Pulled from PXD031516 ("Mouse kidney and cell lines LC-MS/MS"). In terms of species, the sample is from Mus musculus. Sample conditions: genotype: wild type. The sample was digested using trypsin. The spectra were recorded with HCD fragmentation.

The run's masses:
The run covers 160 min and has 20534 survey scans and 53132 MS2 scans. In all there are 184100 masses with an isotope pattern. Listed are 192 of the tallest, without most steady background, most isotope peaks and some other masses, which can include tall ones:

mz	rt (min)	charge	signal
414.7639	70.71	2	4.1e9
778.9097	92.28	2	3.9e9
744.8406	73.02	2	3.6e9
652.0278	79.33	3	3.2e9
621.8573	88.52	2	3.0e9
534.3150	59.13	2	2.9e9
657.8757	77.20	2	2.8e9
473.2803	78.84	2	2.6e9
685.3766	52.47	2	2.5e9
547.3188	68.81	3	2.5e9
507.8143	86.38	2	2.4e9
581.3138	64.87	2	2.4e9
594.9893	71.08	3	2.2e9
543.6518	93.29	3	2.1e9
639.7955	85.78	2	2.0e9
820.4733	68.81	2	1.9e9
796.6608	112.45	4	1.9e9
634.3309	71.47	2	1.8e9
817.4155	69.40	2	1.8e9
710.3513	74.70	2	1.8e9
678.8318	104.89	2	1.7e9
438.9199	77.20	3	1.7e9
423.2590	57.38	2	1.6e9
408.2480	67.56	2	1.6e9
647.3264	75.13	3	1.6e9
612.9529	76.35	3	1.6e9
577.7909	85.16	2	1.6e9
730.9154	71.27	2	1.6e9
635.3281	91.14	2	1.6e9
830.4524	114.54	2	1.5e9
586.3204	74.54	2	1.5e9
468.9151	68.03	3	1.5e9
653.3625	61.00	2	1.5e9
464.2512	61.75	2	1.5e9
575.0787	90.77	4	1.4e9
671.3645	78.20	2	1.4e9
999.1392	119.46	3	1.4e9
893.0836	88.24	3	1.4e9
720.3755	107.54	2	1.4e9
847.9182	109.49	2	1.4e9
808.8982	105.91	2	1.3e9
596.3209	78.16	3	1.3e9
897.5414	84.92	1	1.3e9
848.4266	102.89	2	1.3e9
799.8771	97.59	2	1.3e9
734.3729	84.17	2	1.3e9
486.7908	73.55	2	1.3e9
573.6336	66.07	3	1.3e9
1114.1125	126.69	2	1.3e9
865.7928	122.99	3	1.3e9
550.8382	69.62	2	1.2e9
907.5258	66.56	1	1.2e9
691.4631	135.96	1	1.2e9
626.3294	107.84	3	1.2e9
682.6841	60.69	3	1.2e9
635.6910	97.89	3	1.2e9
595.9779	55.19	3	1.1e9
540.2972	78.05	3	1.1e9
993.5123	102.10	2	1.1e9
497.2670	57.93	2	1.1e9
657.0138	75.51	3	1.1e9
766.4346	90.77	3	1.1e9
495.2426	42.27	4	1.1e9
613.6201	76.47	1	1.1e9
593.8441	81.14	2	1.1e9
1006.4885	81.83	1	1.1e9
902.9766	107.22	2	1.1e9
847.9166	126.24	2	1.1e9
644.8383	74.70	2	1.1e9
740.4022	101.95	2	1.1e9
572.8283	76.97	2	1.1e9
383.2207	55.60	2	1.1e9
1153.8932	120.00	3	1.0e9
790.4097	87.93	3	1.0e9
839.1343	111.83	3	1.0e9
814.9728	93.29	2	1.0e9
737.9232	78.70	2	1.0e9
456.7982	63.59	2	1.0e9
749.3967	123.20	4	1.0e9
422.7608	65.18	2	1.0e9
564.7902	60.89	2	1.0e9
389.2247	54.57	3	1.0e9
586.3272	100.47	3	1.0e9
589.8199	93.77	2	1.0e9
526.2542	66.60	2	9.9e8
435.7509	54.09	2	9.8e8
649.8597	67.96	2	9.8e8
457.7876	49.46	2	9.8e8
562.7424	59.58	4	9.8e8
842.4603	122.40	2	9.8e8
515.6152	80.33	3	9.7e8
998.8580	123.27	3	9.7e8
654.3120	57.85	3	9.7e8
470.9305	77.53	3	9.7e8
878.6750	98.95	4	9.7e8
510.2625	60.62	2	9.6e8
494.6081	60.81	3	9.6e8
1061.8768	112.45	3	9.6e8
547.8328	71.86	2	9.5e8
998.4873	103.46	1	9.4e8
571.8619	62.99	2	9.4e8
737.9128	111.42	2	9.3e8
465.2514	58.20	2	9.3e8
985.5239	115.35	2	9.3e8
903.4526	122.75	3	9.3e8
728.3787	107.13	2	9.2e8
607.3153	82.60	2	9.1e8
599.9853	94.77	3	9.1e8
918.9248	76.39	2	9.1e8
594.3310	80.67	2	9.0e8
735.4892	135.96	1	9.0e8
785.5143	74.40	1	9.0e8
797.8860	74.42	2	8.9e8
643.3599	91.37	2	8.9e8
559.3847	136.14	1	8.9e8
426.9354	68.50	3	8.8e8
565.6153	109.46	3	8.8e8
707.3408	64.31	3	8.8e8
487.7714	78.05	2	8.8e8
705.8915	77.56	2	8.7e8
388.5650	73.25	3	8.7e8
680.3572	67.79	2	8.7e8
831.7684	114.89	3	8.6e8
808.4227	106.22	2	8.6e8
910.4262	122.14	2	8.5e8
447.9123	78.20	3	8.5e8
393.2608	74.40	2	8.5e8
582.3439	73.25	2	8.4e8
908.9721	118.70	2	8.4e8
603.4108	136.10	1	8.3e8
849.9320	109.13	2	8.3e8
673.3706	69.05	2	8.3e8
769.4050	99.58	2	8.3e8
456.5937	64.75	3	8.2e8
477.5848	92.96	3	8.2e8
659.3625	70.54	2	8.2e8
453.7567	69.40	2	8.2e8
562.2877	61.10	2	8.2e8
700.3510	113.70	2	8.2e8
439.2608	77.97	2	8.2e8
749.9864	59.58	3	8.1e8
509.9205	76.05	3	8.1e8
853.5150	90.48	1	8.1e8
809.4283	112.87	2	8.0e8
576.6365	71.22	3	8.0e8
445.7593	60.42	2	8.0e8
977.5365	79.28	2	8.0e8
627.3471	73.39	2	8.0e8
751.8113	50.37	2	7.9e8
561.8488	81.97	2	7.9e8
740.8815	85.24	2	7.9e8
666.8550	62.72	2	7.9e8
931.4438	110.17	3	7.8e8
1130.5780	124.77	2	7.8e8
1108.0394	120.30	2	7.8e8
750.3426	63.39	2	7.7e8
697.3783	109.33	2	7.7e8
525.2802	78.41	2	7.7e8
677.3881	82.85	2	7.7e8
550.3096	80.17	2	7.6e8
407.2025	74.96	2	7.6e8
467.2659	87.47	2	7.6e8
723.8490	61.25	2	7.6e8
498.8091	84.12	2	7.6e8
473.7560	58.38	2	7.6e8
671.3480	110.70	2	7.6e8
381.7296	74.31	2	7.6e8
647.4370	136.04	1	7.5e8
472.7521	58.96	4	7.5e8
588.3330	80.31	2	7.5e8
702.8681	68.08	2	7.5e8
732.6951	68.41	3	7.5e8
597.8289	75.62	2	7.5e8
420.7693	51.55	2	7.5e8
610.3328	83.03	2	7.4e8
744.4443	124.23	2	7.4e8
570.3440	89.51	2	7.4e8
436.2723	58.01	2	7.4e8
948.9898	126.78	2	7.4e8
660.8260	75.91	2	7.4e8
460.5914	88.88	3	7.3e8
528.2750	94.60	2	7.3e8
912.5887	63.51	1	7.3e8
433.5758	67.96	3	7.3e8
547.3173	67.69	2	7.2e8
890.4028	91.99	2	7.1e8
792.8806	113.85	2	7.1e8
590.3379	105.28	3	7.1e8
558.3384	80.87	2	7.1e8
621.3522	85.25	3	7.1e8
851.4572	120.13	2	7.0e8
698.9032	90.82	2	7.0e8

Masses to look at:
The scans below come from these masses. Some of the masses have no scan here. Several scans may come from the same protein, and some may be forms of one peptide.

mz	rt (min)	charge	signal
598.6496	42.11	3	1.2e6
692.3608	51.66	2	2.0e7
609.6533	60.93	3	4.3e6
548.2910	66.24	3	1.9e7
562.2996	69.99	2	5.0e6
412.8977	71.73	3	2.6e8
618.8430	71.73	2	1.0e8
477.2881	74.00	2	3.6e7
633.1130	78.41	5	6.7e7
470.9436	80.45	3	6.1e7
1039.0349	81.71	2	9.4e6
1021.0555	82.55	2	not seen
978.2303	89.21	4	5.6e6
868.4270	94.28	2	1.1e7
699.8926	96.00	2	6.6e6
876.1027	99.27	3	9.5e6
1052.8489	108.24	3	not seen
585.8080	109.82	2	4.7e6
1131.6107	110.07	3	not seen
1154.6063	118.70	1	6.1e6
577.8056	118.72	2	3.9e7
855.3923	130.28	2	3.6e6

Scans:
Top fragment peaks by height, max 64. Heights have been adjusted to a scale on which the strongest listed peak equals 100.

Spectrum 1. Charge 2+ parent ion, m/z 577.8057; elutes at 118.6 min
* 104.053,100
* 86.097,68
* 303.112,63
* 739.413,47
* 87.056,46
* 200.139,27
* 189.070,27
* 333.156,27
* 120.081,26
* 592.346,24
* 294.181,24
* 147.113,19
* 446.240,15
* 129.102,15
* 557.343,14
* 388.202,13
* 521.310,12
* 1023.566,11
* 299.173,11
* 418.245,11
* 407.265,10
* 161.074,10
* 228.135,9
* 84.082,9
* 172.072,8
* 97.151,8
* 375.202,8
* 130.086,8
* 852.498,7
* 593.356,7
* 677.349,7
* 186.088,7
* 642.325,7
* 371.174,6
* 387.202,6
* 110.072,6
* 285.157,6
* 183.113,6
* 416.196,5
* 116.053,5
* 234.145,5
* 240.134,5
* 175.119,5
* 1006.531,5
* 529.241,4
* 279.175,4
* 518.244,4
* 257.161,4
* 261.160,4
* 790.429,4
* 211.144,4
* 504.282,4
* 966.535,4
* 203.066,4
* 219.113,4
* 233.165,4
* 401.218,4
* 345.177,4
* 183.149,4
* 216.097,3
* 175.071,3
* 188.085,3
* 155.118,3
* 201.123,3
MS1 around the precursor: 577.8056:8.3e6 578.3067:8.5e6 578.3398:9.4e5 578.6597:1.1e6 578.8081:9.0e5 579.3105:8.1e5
Matches:
#1 MGNIFANLFK (prob. 99%)
From: ADP-ribosylation factor 1 (Arf1, P84078)
Peak assignments: 84.082 (imm. K-NH3), 86.097 (imm. L/I), 87.056 (imm. N), 104.053 (imm. M), 120.081 (imm. F), 129.102 (y1-H2O), 130.086 (y1-NH3), 147.113 (y1), 161.074 (a2), 172.072 (internal-GN), 186.088 (internal-AN), 189.070 (b2), 200.139 (internal-NI-CO), 219.113 (internal-FA), 228.135 (internal-NI), 233.165 (internal-IF-CO), 261.160 (internal-IF), 285.157 (internal-GNI), 294.181 (y2), 299.173 (internal-ANL), 303.112 (b3), 333.156 (internal-FAN), 375.202 (internal-NIF), 388.202 (a4), 407.265 (y3), 416.196 (b4), 446.240 (internal-NIFA), 504.282 (y4-NH3), 521.310 (y4), 592.346 (y5), 739.413 (y6), 852.498 (y7), 966.535 (y8), 1006.531 (y9-NH3), 1023.566 (y9)

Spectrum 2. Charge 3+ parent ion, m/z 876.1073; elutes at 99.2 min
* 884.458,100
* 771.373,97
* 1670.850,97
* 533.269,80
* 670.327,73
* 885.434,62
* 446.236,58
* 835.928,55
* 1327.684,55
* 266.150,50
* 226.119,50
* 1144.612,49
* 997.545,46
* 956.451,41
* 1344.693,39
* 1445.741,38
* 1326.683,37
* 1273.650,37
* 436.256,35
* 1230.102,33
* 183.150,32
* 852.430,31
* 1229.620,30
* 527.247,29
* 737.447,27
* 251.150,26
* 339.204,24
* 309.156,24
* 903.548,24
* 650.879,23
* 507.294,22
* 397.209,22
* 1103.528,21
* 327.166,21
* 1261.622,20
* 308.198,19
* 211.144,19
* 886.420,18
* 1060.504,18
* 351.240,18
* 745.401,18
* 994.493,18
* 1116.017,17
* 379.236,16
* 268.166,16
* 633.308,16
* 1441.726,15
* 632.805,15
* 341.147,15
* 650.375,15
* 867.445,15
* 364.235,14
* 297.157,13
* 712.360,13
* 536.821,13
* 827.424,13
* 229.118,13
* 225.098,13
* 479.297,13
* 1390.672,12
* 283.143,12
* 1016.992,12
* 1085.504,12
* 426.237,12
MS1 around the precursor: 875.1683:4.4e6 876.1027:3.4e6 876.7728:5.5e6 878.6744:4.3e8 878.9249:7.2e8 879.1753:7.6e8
Matches:
#1 APPIQSSSGMPQTAEFILTHSPSSR (prob. 99%)
From: Crystallin beta-gamma domain containing 1 (Crybg1, A0A0G2JG52)
Peak assignments: 183.150 (internal-PI-CO), 211.144 (internal-PI), 225.098 (internal-HS), 226.119 (internal-PQ), 266.150 (b3), 308.198 (internal-PPI), 309.156 (internal-PQT-H2O), 327.166 (internal-PQT), 339.204 (internal-PIQ), 351.240 (a4), 379.236 (b4), 426.237 (internal-PIQS), 436.256 (internal-PPIQ), 446.236 (y4), 479.297 (a5), 507.294 (b5), 527.247 (internal-PQTAE), 533.269 (y5), 670.327 (y6), 771.373 (y7), 835.928 (y15 2+), 852.430 (y24 3+), 884.458 (y8), 956.451 (b10), 997.545 (y9), 1016.992 (y19 2+), 1060.504 (y20 2+), 1116.017 (y21-NH3 2+), 1144.612 (y10), 1273.650 (y11), 1326.683 (y12-H2O), 1327.684 (y12-H2O M+1), 1344.693 (y12), 1445.741 (y13), 1670.850 (y15)

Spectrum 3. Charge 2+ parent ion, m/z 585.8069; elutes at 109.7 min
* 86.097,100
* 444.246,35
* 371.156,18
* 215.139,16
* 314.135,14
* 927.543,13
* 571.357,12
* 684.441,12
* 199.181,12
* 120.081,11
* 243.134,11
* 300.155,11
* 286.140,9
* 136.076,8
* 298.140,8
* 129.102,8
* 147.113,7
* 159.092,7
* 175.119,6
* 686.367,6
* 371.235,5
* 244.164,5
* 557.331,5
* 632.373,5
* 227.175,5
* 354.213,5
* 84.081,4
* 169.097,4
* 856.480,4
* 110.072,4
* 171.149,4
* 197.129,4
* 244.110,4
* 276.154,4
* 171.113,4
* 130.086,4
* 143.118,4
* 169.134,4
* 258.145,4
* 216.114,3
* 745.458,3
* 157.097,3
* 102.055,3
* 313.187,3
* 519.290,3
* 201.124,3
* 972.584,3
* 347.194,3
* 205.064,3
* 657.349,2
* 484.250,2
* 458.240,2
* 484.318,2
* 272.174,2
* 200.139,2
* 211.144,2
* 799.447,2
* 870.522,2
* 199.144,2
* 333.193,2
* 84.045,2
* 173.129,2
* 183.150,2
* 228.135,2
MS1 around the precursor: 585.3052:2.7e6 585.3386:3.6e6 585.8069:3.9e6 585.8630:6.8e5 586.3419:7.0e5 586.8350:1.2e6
Matches:
#1 M[+15.9949]GNIFANLFK (prob. 40%)
#2 KGRDQTHEAK selected as M+1 (prob. 15%)
From: ADP-ribosylation factor 1 (Arf1, P84078), if the peptide is right
Peak assignments for the first candidate: 84.081 (imm. K-NH3), 86.097 (imm. L/I), 120.081 (imm. F), 129.102 (y1-H2O), 130.086 (y1-NH3), 147.113 (y1), 205.064 (b2)
Likely also present: LEGWLSLPVR, 2+, precursor 585.34. Ions: 175.119 (y1), 243.134 (b2), 300.155 (b3), 571.357 (y5), 684.441 (y6), 870.522 (y7), 927.543 (y8)

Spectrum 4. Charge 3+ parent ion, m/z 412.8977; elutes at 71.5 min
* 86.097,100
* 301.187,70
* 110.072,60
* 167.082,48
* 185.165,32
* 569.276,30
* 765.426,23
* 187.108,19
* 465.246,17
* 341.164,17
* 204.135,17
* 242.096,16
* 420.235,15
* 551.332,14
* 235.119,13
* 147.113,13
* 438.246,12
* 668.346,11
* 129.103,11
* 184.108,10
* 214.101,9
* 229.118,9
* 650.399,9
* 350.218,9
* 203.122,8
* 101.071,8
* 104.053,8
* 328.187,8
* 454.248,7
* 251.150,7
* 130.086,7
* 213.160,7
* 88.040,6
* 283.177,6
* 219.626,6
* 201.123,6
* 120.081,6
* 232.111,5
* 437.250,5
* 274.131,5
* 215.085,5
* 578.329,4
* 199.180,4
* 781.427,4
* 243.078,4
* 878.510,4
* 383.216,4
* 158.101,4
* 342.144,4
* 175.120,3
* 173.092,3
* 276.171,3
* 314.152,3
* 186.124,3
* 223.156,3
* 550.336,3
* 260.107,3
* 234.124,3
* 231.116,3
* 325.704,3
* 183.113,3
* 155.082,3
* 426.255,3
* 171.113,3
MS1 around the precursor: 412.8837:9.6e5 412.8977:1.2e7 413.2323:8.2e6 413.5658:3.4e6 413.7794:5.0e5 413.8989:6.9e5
Matches:
#1 QMVIDVLHPGK (prob. 99%)
From: Small ribosomal subunit protein eS24 (Rps24, P62849)
Peak assignments: 86.097 (imm. L/I), 88.040 (imm. D), 101.071 (a1), 104.053 (imm. M), 110.072 (imm. H), 129.103 (y1-H2O), 130.086 (y1-NH3), 147.113 (y1), 155.082 (internal-PG), 185.165 (internal-VI-CO), 186.124 (y2-H2O), 187.108 (y2-NH3), 201.123 (internal-ID-CO), 203.122 (internal-MV-CO), 204.135 (y2), 213.160 (internal-VI), 219.626 (y4 2+), 223.156 (internal-LH-CO), 229.118 (internal-ID), 231.116 (internal-MV), 232.111 (a2), 235.119 (internal-HP), 242.096 (b2-H2O), 243.078 (b2-NH3), 251.150 (internal-LH), 260.107 (b2), 276.171 (y5 2+), 283.177 (y3-H2O), 301.187 (y3), 325.704 (y6 2+), 328.187 (internal-VID), 341.164 (b3-H2O), 350.218 (internal-VLH), 383.216 (y7 2+), 420.235 (y4-H2O), 438.246 (y4), 454.248 (b4-H2O), 465.246 (internal-DVLH), 551.332 (y5), 569.276 (b5-H2O), 650.399 (y6), 668.346 (b6-H2O), 765.426 (y7), 781.427 (b7-H2O), 878.510 (y8)

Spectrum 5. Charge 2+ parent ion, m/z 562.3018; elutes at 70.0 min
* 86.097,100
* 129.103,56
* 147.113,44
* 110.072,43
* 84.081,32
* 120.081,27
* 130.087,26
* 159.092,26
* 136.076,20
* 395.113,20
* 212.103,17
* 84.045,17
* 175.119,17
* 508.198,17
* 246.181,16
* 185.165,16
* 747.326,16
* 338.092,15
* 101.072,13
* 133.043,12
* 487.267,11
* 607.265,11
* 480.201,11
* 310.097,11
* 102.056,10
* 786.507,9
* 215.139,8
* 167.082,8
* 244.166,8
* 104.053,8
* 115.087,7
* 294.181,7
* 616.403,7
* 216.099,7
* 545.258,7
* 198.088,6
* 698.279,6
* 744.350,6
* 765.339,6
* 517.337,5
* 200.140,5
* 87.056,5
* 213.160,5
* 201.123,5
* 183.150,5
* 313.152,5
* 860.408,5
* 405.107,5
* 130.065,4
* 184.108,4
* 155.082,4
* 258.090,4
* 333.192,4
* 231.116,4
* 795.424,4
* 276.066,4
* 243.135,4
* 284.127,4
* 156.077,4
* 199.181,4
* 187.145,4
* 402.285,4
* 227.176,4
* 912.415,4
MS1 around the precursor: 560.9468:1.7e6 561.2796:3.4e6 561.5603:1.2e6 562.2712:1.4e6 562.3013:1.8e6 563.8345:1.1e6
Matches:
#1 C[+39.9949]GHGIVGTIVK (prob. 70%)
From: PDZ and LIM domain protein 4 (Pdlim4, P70271), if the peptide is right
Peak assignments: 84.081 (imm. K-NH3), 86.097 (imm. L/I), 110.072 (imm. H), 129.103 (y1-H2O), 130.087 (y1-NH3), 147.113 (y1), 185.165 (internal-IV-CO), 187.145 (internal-TI-CO), 213.160 (internal-IV), 215.139 (internal-TI), 246.181 (y2), 310.097 (a3), 338.092 (b3), 395.113 (b4), 480.201 (a5), 508.198 (b5), 517.337 (y5), 607.265 (b6), 616.403 (y6), 747.326 (b8-H2O), 765.339 (b8), 786.507 (y8), 860.408 (b9-H2O)

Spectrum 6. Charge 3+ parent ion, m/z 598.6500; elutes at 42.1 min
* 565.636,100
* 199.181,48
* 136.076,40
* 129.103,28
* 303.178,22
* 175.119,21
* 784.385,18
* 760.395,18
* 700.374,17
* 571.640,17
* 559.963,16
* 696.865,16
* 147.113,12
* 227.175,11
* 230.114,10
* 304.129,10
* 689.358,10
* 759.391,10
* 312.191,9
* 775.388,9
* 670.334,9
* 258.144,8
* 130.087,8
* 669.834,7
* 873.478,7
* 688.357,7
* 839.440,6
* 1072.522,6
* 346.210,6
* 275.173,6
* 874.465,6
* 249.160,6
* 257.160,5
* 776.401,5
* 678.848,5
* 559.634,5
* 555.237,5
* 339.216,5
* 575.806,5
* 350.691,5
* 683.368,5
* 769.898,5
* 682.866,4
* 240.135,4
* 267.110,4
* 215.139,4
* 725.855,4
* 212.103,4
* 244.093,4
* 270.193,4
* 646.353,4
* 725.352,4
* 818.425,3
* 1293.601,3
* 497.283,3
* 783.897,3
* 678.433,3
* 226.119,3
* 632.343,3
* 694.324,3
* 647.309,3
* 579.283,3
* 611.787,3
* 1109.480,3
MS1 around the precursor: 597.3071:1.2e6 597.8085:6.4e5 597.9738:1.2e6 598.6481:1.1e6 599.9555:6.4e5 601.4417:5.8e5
Matches:
#1 LITQTFNHHN[+0.9840]QLAQK (prob. 90%)
From: Nuclear migration protein nudC (Nudc, O35685)
Peak assignments: 129.103 (y1-H2O), 130.087 (y1-NH3), 147.113 (y1), 199.181 (a2), 227.175 (b2), 257.160 (y2-H2O), 258.144 (y2-NH3), 275.173 (y2), 346.210 (y3), 669.834 (y11 2+), 670.334 (y11 2+ M+1), 725.352 (y12-NH3 2+), 725.855 (y12-NH3 2+ M+1), 760.395 (b13 2+), 775.388 (y13-H2O 2+), 784.385 (y13 2+), 839.440 (y7)

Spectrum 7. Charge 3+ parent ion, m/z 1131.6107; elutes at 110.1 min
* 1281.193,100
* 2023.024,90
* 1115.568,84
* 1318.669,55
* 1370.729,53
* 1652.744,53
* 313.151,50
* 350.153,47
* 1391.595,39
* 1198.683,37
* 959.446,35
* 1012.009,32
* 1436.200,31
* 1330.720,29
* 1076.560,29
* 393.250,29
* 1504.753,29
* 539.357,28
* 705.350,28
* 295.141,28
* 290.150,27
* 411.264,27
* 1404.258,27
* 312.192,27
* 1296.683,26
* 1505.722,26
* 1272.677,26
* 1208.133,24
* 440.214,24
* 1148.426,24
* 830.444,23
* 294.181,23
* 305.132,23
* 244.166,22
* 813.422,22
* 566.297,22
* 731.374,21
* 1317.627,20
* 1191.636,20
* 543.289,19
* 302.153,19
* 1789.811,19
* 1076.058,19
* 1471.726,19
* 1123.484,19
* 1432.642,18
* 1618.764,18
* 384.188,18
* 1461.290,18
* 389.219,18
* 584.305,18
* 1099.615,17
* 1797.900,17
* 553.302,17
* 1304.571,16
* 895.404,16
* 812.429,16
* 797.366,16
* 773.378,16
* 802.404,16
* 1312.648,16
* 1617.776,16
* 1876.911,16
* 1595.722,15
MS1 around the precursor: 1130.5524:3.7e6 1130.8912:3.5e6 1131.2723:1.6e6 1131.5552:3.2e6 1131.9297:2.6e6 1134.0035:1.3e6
Matches:
#1 APNTSLFVPLTVKPQGPSADGDVGAELTRPLDK selected as M+2 (prob. 90%)
From: ATP-dependent RNA helicase SUPV3L1, mitochondrial (Supv3l1, Q80YD1)
Peak assignments: 294.181 (internal-PLT-H2O), 295.141 (internal-PNT-H2O), 312.192 (internal-PLT), 313.151 (internal-PNT), 384.188 (b4), 411.264 (internal-VPLT), 539.357 (internal-PLTVK), 566.297 (b6-H2O), 584.305 (b6), 731.374 (b7), 812.429 (b8-H2O), 813.422 (b8-NH3), 830.444 (b8), 1012.009 (y20 2+), 1076.058 (y21 2+), 1076.560 (y21 2+ M+1), 1099.615 (y10), 1198.683 (y11), 1272.677 (y25-NH3 2+), 1281.193 (y25 2+), 1296.683 (y12-NH3), 1330.720 (y26 2+), 1370.729 (y13), 1404.258 (y27 2+), 1797.900 (y18), 2023.024 (y20)

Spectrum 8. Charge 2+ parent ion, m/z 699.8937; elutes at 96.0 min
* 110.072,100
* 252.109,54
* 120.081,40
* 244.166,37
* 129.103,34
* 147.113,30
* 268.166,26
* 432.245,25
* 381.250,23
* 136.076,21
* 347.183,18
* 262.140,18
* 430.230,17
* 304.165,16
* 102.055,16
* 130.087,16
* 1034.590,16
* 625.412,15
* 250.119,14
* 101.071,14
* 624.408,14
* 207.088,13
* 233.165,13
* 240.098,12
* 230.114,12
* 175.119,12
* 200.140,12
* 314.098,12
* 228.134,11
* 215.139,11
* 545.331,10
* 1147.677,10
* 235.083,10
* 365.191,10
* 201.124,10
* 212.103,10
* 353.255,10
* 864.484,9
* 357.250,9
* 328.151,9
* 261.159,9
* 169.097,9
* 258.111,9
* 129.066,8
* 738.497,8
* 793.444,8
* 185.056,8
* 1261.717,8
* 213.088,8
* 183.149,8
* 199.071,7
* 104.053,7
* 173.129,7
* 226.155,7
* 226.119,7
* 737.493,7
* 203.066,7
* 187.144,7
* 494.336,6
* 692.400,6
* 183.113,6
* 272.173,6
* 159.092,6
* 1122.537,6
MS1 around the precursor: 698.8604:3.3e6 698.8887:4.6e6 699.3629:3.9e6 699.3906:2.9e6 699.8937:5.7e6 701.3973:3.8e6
Matches:
#1 HNIGIATFIGLDK (prob. 99%)
From: Structural maintenance of chromosomes protein 4 (Smc4, Q8CG47)
Peak assignments: 110.072 (imm. H), 120.081 (imm. F), 129.103 (y1-H2O), 130.087 (y1-NH3), 147.113 (y1), 200.140 (internal-NI-CO), 228.134 (internal-NI), 233.165 (internal-FI-CO), 235.083 (b2-NH3), 252.109 (b2), 261.159 (internal-FI), 262.140 (y2), 347.183 (b3-H2O), 365.191 (b3), 432.245 (y4), 545.331 (y5), 692.400 (y6), 793.444 (y7), 864.484 (y8), 1034.590 (y10), 1147.677 (y11), 1261.717 (y12)

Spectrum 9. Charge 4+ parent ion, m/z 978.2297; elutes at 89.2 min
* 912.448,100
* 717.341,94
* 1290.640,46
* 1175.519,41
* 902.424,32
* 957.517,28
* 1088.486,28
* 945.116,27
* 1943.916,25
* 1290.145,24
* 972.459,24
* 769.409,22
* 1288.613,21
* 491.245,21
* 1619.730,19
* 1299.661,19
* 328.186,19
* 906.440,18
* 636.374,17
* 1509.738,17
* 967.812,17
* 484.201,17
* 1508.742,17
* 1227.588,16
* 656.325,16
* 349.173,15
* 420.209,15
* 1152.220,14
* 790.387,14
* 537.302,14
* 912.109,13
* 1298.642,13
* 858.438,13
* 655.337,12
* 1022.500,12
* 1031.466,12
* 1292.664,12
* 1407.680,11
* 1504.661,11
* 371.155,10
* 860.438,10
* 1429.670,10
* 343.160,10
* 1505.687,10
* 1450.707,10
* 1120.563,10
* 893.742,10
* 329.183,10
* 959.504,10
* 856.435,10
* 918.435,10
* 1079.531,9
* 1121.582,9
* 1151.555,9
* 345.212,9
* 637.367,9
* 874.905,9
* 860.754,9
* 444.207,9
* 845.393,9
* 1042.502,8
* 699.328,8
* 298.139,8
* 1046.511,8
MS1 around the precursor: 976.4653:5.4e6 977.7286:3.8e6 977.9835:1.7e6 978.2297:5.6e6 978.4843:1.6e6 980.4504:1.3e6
Matches:
#1 LDVQTDTAYPSHPGPTALVPVKDSELSGEGQPEAADSK selected as M+3 (prob. 85%)
From: Crystallin beta-gamma domain containing 1 (Crybg1, A0A0G2JG52)
Peak assignments: 298.139 (internal-PEA), 328.186 (b3), 329.183 (internal-VQT), 343.160 (internal-DVQ), 349.173 (y3), 420.209 (y4), 444.207 (internal-DVQT), 484.201 (internal-PEAAD), 491.245 (y5), 537.302 (internal-PGPTAL), 656.325 (internal-PVKDSE), 699.328 (y7-H2O), 717.341 (y7), 790.387 (b15 2+), 845.393 (y8), 860.438 (y26 3+), 902.424 (y9), 972.459 (y19 2+), 1022.500 (b20-NH3 2+), 1031.466 (y10), 1088.486 (y11), 1175.519 (y12), 1288.613 (y13), 1290.145 (y26 2+), 1290.640 (y26 2+ M+1), 1450.707 (y29 2+), 1504.661 (y15), 1619.730 (y16), 1943.916 (y19)

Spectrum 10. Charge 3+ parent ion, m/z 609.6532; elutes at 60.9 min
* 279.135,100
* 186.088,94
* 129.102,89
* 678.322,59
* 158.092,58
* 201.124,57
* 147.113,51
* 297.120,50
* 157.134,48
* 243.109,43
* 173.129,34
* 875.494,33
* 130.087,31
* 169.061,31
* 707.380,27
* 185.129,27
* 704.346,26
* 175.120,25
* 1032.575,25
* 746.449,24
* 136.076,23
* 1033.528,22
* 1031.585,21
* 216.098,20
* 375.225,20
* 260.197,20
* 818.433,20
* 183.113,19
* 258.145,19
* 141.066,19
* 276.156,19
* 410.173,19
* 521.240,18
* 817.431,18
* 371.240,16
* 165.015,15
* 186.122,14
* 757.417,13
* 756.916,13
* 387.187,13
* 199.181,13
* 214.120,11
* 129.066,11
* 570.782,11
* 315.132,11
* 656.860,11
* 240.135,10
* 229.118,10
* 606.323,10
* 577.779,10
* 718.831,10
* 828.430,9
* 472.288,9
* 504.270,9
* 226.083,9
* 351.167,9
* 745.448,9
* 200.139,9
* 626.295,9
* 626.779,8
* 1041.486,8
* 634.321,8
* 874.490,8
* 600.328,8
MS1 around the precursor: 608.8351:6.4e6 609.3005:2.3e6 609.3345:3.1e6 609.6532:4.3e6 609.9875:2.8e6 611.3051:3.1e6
Matches:
#1 EGQVTTMHRDDLALLK (prob. 90%)
From: ATP-dependent RNA helicase SUPV3L1, mitochondrial (Supv3l1, Q80YD1)
Peak assignments: 129.102 (y1-H2O), 130.087 (y1-NH3), 147.113 (y1), 169.061 (b2-H2O), 260.197 (y2), 297.120 (b3-H2O), 315.132 (b3), 472.288 (y8 2+), 606.323 (y10 2+), 626.779 (b11-H2O 2+), 656.860 (y11 2+), 707.380 (y12 2+), 718.831 (b13-H2O 2+), 756.916 (y13 2+), 757.417 (y13 2+ M+1)

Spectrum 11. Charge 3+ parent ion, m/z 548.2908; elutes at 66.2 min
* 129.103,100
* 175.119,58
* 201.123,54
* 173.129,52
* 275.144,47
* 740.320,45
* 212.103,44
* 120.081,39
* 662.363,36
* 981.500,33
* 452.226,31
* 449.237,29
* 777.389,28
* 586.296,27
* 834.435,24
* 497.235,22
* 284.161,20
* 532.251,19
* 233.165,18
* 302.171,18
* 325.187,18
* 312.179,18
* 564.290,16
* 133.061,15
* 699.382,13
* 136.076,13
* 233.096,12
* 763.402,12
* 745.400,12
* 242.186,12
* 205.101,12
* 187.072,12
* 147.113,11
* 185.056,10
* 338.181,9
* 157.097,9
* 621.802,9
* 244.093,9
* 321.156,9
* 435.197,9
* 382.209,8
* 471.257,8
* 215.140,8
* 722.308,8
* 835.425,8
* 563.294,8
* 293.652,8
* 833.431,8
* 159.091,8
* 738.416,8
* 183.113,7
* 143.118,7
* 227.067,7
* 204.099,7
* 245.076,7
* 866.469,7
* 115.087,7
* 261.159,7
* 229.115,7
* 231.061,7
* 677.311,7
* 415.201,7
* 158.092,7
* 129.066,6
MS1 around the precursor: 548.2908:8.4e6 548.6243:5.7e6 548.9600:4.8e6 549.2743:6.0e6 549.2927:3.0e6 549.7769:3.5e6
Matches:
#1 LKPNLGN[+0.9840]GADLPNYR (prob. 80%)
#2 LKPN[+0.9840]LGNGADLPNYR (prob. 10%)
From: Nuclear migration protein nudC (Nudc, O35685)
Peak assignments for the first candidate: 136.076 (imm. Y), 158.092 (y1-NH3), 175.119 (y1), 242.186 (b2), 244.093 (internal-N[+0.9840]GA), 275.144 (y4 2+), 321.156 (y2-NH3), 325.187 (internal-PNL), 338.181 (y2), 382.209 (internal-PNLG), 435.197 (y3-NH3), 452.226 (y3), 497.235 (internal-PNLGN[+0.9840]), 532.251 (y4-NH3), 662.363 (y5), 738.416 (b7), 777.389 (y6), 866.469 (b9), 981.500 (b10)

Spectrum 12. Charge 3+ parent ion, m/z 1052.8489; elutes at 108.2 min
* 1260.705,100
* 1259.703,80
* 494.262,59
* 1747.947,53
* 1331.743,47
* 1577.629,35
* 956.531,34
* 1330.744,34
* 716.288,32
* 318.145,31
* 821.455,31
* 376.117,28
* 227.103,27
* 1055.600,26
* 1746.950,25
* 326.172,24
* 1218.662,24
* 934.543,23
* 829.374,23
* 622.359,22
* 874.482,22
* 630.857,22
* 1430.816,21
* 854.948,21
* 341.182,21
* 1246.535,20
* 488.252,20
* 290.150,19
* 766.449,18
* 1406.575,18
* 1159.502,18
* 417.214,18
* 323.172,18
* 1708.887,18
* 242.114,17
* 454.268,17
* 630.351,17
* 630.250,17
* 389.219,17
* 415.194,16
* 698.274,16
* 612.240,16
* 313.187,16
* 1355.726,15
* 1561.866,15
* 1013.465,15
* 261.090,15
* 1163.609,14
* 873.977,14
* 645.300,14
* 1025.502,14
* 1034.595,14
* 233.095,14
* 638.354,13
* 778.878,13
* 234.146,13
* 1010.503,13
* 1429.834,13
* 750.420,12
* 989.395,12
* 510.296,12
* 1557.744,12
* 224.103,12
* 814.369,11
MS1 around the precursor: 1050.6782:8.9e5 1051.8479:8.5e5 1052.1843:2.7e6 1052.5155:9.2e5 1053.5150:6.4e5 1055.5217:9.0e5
Matches:
#1 ETFHDIAQAASEFPGAQHYVGGNAALIGQR selected as M+1 (prob. 90%)
From: ADP-dependent glucokinase (Adpgk, Q8VDL4)
Peak assignments: 612.240 (b5-H2O), 630.250 (b5), 814.369 (b7), 854.948 (y17 2+), 956.531 (y10), 1013.465 (b9), 1055.600 (y11), 1218.662 (y12), 1355.726 (y13), 1708.887 (y17)

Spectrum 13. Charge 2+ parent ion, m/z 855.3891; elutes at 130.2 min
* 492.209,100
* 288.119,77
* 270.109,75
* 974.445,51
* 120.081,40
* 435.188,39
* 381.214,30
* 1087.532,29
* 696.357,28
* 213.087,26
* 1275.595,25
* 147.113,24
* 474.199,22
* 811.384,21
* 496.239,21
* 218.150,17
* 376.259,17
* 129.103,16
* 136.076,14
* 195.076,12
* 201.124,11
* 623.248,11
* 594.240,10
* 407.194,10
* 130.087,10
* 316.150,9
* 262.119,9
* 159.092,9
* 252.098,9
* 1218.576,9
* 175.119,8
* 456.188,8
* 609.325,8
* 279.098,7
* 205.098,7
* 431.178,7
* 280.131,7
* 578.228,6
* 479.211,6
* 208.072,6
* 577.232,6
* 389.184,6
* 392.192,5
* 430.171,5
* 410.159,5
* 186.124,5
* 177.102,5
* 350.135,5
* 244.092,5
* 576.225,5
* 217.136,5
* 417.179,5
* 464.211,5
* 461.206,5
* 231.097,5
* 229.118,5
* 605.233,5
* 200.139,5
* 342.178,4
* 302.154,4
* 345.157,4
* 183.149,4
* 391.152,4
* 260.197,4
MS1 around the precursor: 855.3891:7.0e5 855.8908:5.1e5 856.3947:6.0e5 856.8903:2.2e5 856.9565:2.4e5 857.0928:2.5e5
Matches:
#1 [+27.9949]-TTGFGMIYDSLDYAK (prob. 90%)
From: Small ribosomal subunit protein eS24 (Rps24, P62849)
Peak assignments: 120.081 (imm. F), 129.103 (y1-H2O), 130.087 (y1-NH3), 136.076 (imm. Y), 147.113 (y1), 177.102 (internal-GF-CO), 200.139 (y2-H2O), 201.124 (y2-NH3), 205.098 (internal-GF), 213.087 (b2-H2O), 218.150 (y2), 229.118 (internal-LD), 231.097 (b2), 262.119 (internal-GFG), 270.109 (b3-H2O), 279.098 (internal-YD), 288.119 (b3), 302.154 (internal-GMI), 316.150 (internal-DSL), 350.135 (internal-DYA), 381.214 (y3), 407.194 (a4), 417.179 (b4-H2O), 431.178 (internal-DSLD), 435.188 (b4), 464.211 (a5), 474.199 (b5-H2O), 479.211 (y4-NH3), 492.209 (b5), 496.239 (y4), 609.325 (y5), 623.248 (b6), 696.357 (y6), 811.384 (y7), 974.445 (y8), 1087.532 (y9), 1218.576 (y10), 1275.595 (y11)

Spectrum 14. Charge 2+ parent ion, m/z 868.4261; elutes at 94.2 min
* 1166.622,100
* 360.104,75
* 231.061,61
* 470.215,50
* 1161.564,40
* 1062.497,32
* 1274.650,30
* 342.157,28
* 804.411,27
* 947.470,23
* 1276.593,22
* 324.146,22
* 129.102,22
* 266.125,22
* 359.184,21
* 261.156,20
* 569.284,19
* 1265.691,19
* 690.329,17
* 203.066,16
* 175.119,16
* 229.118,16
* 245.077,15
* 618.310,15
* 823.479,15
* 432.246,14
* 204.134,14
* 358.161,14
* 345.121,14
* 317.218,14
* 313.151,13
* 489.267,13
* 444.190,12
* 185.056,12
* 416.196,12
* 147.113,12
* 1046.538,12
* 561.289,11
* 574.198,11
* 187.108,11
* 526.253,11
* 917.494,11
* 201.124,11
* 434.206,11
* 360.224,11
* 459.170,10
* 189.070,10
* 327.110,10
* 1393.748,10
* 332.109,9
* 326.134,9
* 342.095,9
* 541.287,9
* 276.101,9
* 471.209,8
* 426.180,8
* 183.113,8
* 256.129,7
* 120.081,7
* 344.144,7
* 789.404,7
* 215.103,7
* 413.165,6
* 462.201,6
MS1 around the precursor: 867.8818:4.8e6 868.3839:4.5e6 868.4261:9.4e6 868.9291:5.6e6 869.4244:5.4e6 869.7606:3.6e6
Matches:
#1 MGSSVIDEISVEEVNK (prob. 99%)
From: Structural maintenance of chromosomes protein 4 (Smc4, Q8CG47)
Peak assignments: 129.102 (y1-H2O), 147.113 (y1), 189.070 (b2), 261.156 (y2), 276.101 (b3), 345.121 (b4-H2O), 358.161 (internal-IDE), 360.224 (y3), 434.206 (a5), 444.190 (b5-H2O), 462.201 (b5), 489.267 (y4), 618.310 (y5), 804.411 (y7), 917.494 (y8), 1046.538 (y9), 1161.564 (y10), 1274.650 (y11)
Likely also present: GFHQVPFASTVFIER, 2+, precursor 867.95. Ions: 175.119 (y1), 342.157 (b3), 470.215 (b4), 569.284 (b5), 1166.622 (y10), 1265.691 (y11), 1393.748 (y12)

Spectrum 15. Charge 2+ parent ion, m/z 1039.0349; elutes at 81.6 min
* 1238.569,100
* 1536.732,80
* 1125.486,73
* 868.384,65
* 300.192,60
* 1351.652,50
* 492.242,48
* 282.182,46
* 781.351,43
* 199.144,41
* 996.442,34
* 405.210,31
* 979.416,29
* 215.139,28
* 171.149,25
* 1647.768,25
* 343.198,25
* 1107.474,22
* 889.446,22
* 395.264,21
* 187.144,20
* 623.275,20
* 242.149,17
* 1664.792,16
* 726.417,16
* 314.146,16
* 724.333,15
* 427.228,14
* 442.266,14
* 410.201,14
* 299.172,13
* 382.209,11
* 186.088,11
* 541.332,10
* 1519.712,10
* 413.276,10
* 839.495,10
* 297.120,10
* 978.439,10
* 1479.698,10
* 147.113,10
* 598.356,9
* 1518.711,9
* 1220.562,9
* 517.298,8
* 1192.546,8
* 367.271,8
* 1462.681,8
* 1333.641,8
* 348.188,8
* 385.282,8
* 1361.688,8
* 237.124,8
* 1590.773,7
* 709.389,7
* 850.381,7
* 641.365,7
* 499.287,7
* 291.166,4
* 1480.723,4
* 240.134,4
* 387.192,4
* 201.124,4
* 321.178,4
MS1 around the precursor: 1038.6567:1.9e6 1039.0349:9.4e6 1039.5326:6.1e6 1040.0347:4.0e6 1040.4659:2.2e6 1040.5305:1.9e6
Matches:
#1 VVTLQGQIIEQSGTMSGGGSK (prob. 99%)
From: Structural maintenance of chromosomes protein 4 (Smc4, Q8CG47)
Peak assignments: 147.113 (y1), 171.149 (a2), 186.088 (internal-QG), 187.144 (internal-TL-CO), 199.144 (b2), 201.124 (internal-VT), 215.139 (internal-TL), 242.149 (internal-LQ), 282.182 (b3-H2O), 291.166 (y3), 299.172 (internal-LQG), 300.192 (b3), 314.146 (internal-QGQ), 343.198 (internal-TLQ), 348.188 (y4), 385.282 (a4), 395.264 (b4-H2O), 405.210 (y5), 413.276 (b4), 427.228 (internal-LQGQ), 442.266 (internal-VTLQ), 492.242 (y6), 541.332 (b5), 598.356 (b6), 709.389 (b7-NH3), 724.333 (y8), 726.417 (b7), 781.351 (y9), 839.495 (b8), 868.384 (y10), 889.446 (y18 2+), 978.439 (y11-H2O), 979.416 (y11-NH3), 996.442 (y11), 1107.474 (y12-H2O), 1125.486 (y12), 1220.562 (y13-H2O), 1238.569 (y13), 1333.641 (y14-H2O), 1351.652 (y14), 1462.681 (y15-NH3), 1518.711 (y16-H2O), 1519.712 (y16-NH3), 1536.732 (y16), 1647.768 (y17-NH3), 1664.792 (y17)

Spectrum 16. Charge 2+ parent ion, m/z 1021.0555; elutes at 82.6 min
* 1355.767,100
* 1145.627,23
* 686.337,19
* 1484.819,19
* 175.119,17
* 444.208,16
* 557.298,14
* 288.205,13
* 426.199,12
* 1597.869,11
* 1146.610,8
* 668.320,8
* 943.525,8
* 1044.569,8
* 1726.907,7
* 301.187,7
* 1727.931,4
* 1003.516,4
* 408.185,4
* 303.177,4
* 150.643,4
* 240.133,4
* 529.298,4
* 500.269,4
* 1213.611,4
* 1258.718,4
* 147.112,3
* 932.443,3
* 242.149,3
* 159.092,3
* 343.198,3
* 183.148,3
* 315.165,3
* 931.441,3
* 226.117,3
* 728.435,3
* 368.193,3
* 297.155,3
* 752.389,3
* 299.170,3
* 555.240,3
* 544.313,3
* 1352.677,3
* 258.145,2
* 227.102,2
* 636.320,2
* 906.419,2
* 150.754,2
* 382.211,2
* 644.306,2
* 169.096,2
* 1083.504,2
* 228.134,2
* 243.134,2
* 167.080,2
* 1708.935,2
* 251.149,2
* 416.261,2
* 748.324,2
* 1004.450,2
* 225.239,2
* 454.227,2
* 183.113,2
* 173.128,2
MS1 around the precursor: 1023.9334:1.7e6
Matches:
#1 GEKELEPITTSQALQIAGR (prob. 99%)
From: ATP-dependent RNA helicase SUPV3L1, mitochondrial (Supv3l1, Q80YD1)
Peak assignments: 175.119 (y1), 227.102 (internal-EP), 240.133 (internal-EK-H2O), 242.149 (internal-LQ), 243.134 (internal-EL), 258.145 (internal-EK), 297.155 (b3-H2O), 303.177 (y3), 315.165 (b3), 416.261 (y4), 426.199 (b4-H2O), 444.208 (b4), 500.269 (internal-EKEL), 529.298 (a5), 544.313 (y5), 557.298 (b5), 668.320 (b6-H2O), 686.337 (b6), 728.435 (y7), 943.525 (y9), 1044.569 (y10), 1145.627 (y11), 1258.718 (y12), 1355.767 (y13), 1484.819 (y14), 1597.869 (y15), 1708.935 (y16-H2O), 1726.907 (y16)

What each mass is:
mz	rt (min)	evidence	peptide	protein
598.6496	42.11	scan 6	LITQTFNHHN[+0.9840]QLAQK	Nudc
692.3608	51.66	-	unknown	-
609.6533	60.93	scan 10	EGQVTTMHRDDLALLK	Supv3l1
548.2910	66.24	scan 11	LKPNLGN[+0.9840]GADLPNYR (site uncertain)	Nudc
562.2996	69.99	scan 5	C[+39.9949]GHGIVGTIVK (uncertain)	Pdlim4, if the peptide is right
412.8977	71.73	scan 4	QMVIDVLHPGK	Rps24
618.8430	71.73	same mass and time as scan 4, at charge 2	QMVIDVLHPGK	Rps24
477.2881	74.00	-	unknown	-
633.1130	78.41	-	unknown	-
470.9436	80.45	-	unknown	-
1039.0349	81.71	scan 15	VVTLQGQIIEQSGTMSGGGSK	Smc4
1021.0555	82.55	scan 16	GEKELEPITTSQALQIAGR	Supv3l1
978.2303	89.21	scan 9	LDVQTDTAYPSHPGPTALVPVKDSELSGEGQPEAADSK selected as M+3	Crybg1
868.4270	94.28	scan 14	MGSSVIDEISVEEVNK	Smc4
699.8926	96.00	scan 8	HNIGIATFIGLDK	Smc4
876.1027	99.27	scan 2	APPIQSSSGMPQTAEFILTHSPSSR	Crybg1
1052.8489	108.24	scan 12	ETFHDIAQAASEFPGAQHYVGGNAALIGQR selected as M+1	Adpgk
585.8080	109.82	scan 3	M[+15.9949]GNIFANLFK (only a guess)	Arf1, if the peptide is right
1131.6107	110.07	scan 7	APNTSLFVPLTVKPQGPSADGDVGAELTRPLDK selected as M+2	Supv3l1
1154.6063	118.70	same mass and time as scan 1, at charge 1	MGNIFANLFK	Arf1
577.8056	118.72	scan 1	MGNIFANLFK	Arf1
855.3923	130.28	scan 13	[+27.9949]-TTGFGMIYDSLDYAK	Rps24

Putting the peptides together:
- Scans 2 and 9: 2 peptides of Crystallin beta-gamma domain containing 1 (Crybg1, A0A0G2JG52). These scans cover residues 737-774 and 987-1011 of its 2065 residues.
- Scans 4 and 13: 2 peptides of Small ribosomal subunit protein eS24 (Rps24, P62849). These scans cover residues 22-32 and 69-83 of its 133 residues.
- Scans 6 and 11: 2 peptides of Nuclear migration protein nudC (Nudc, O35685). These scans cover residues 54-68 and 160-174 of its 332 residues.
- Scans 7, 10 and 16: 3 peptides of ATP-dependent RNA helicase SUPV3L1, mitochondrial (Supv3l1, Q80YD1). These scans cover residues 58-90, 452-470 and 480-495 of its 779 residues.
- Scans 8, 14 and 15: 3 peptides of Structural maintenance of chromosomes protein 4 (Smc4, Q8CG47). These scans cover residues 659-671, 735-755 and 761-776 of its 1286 residues.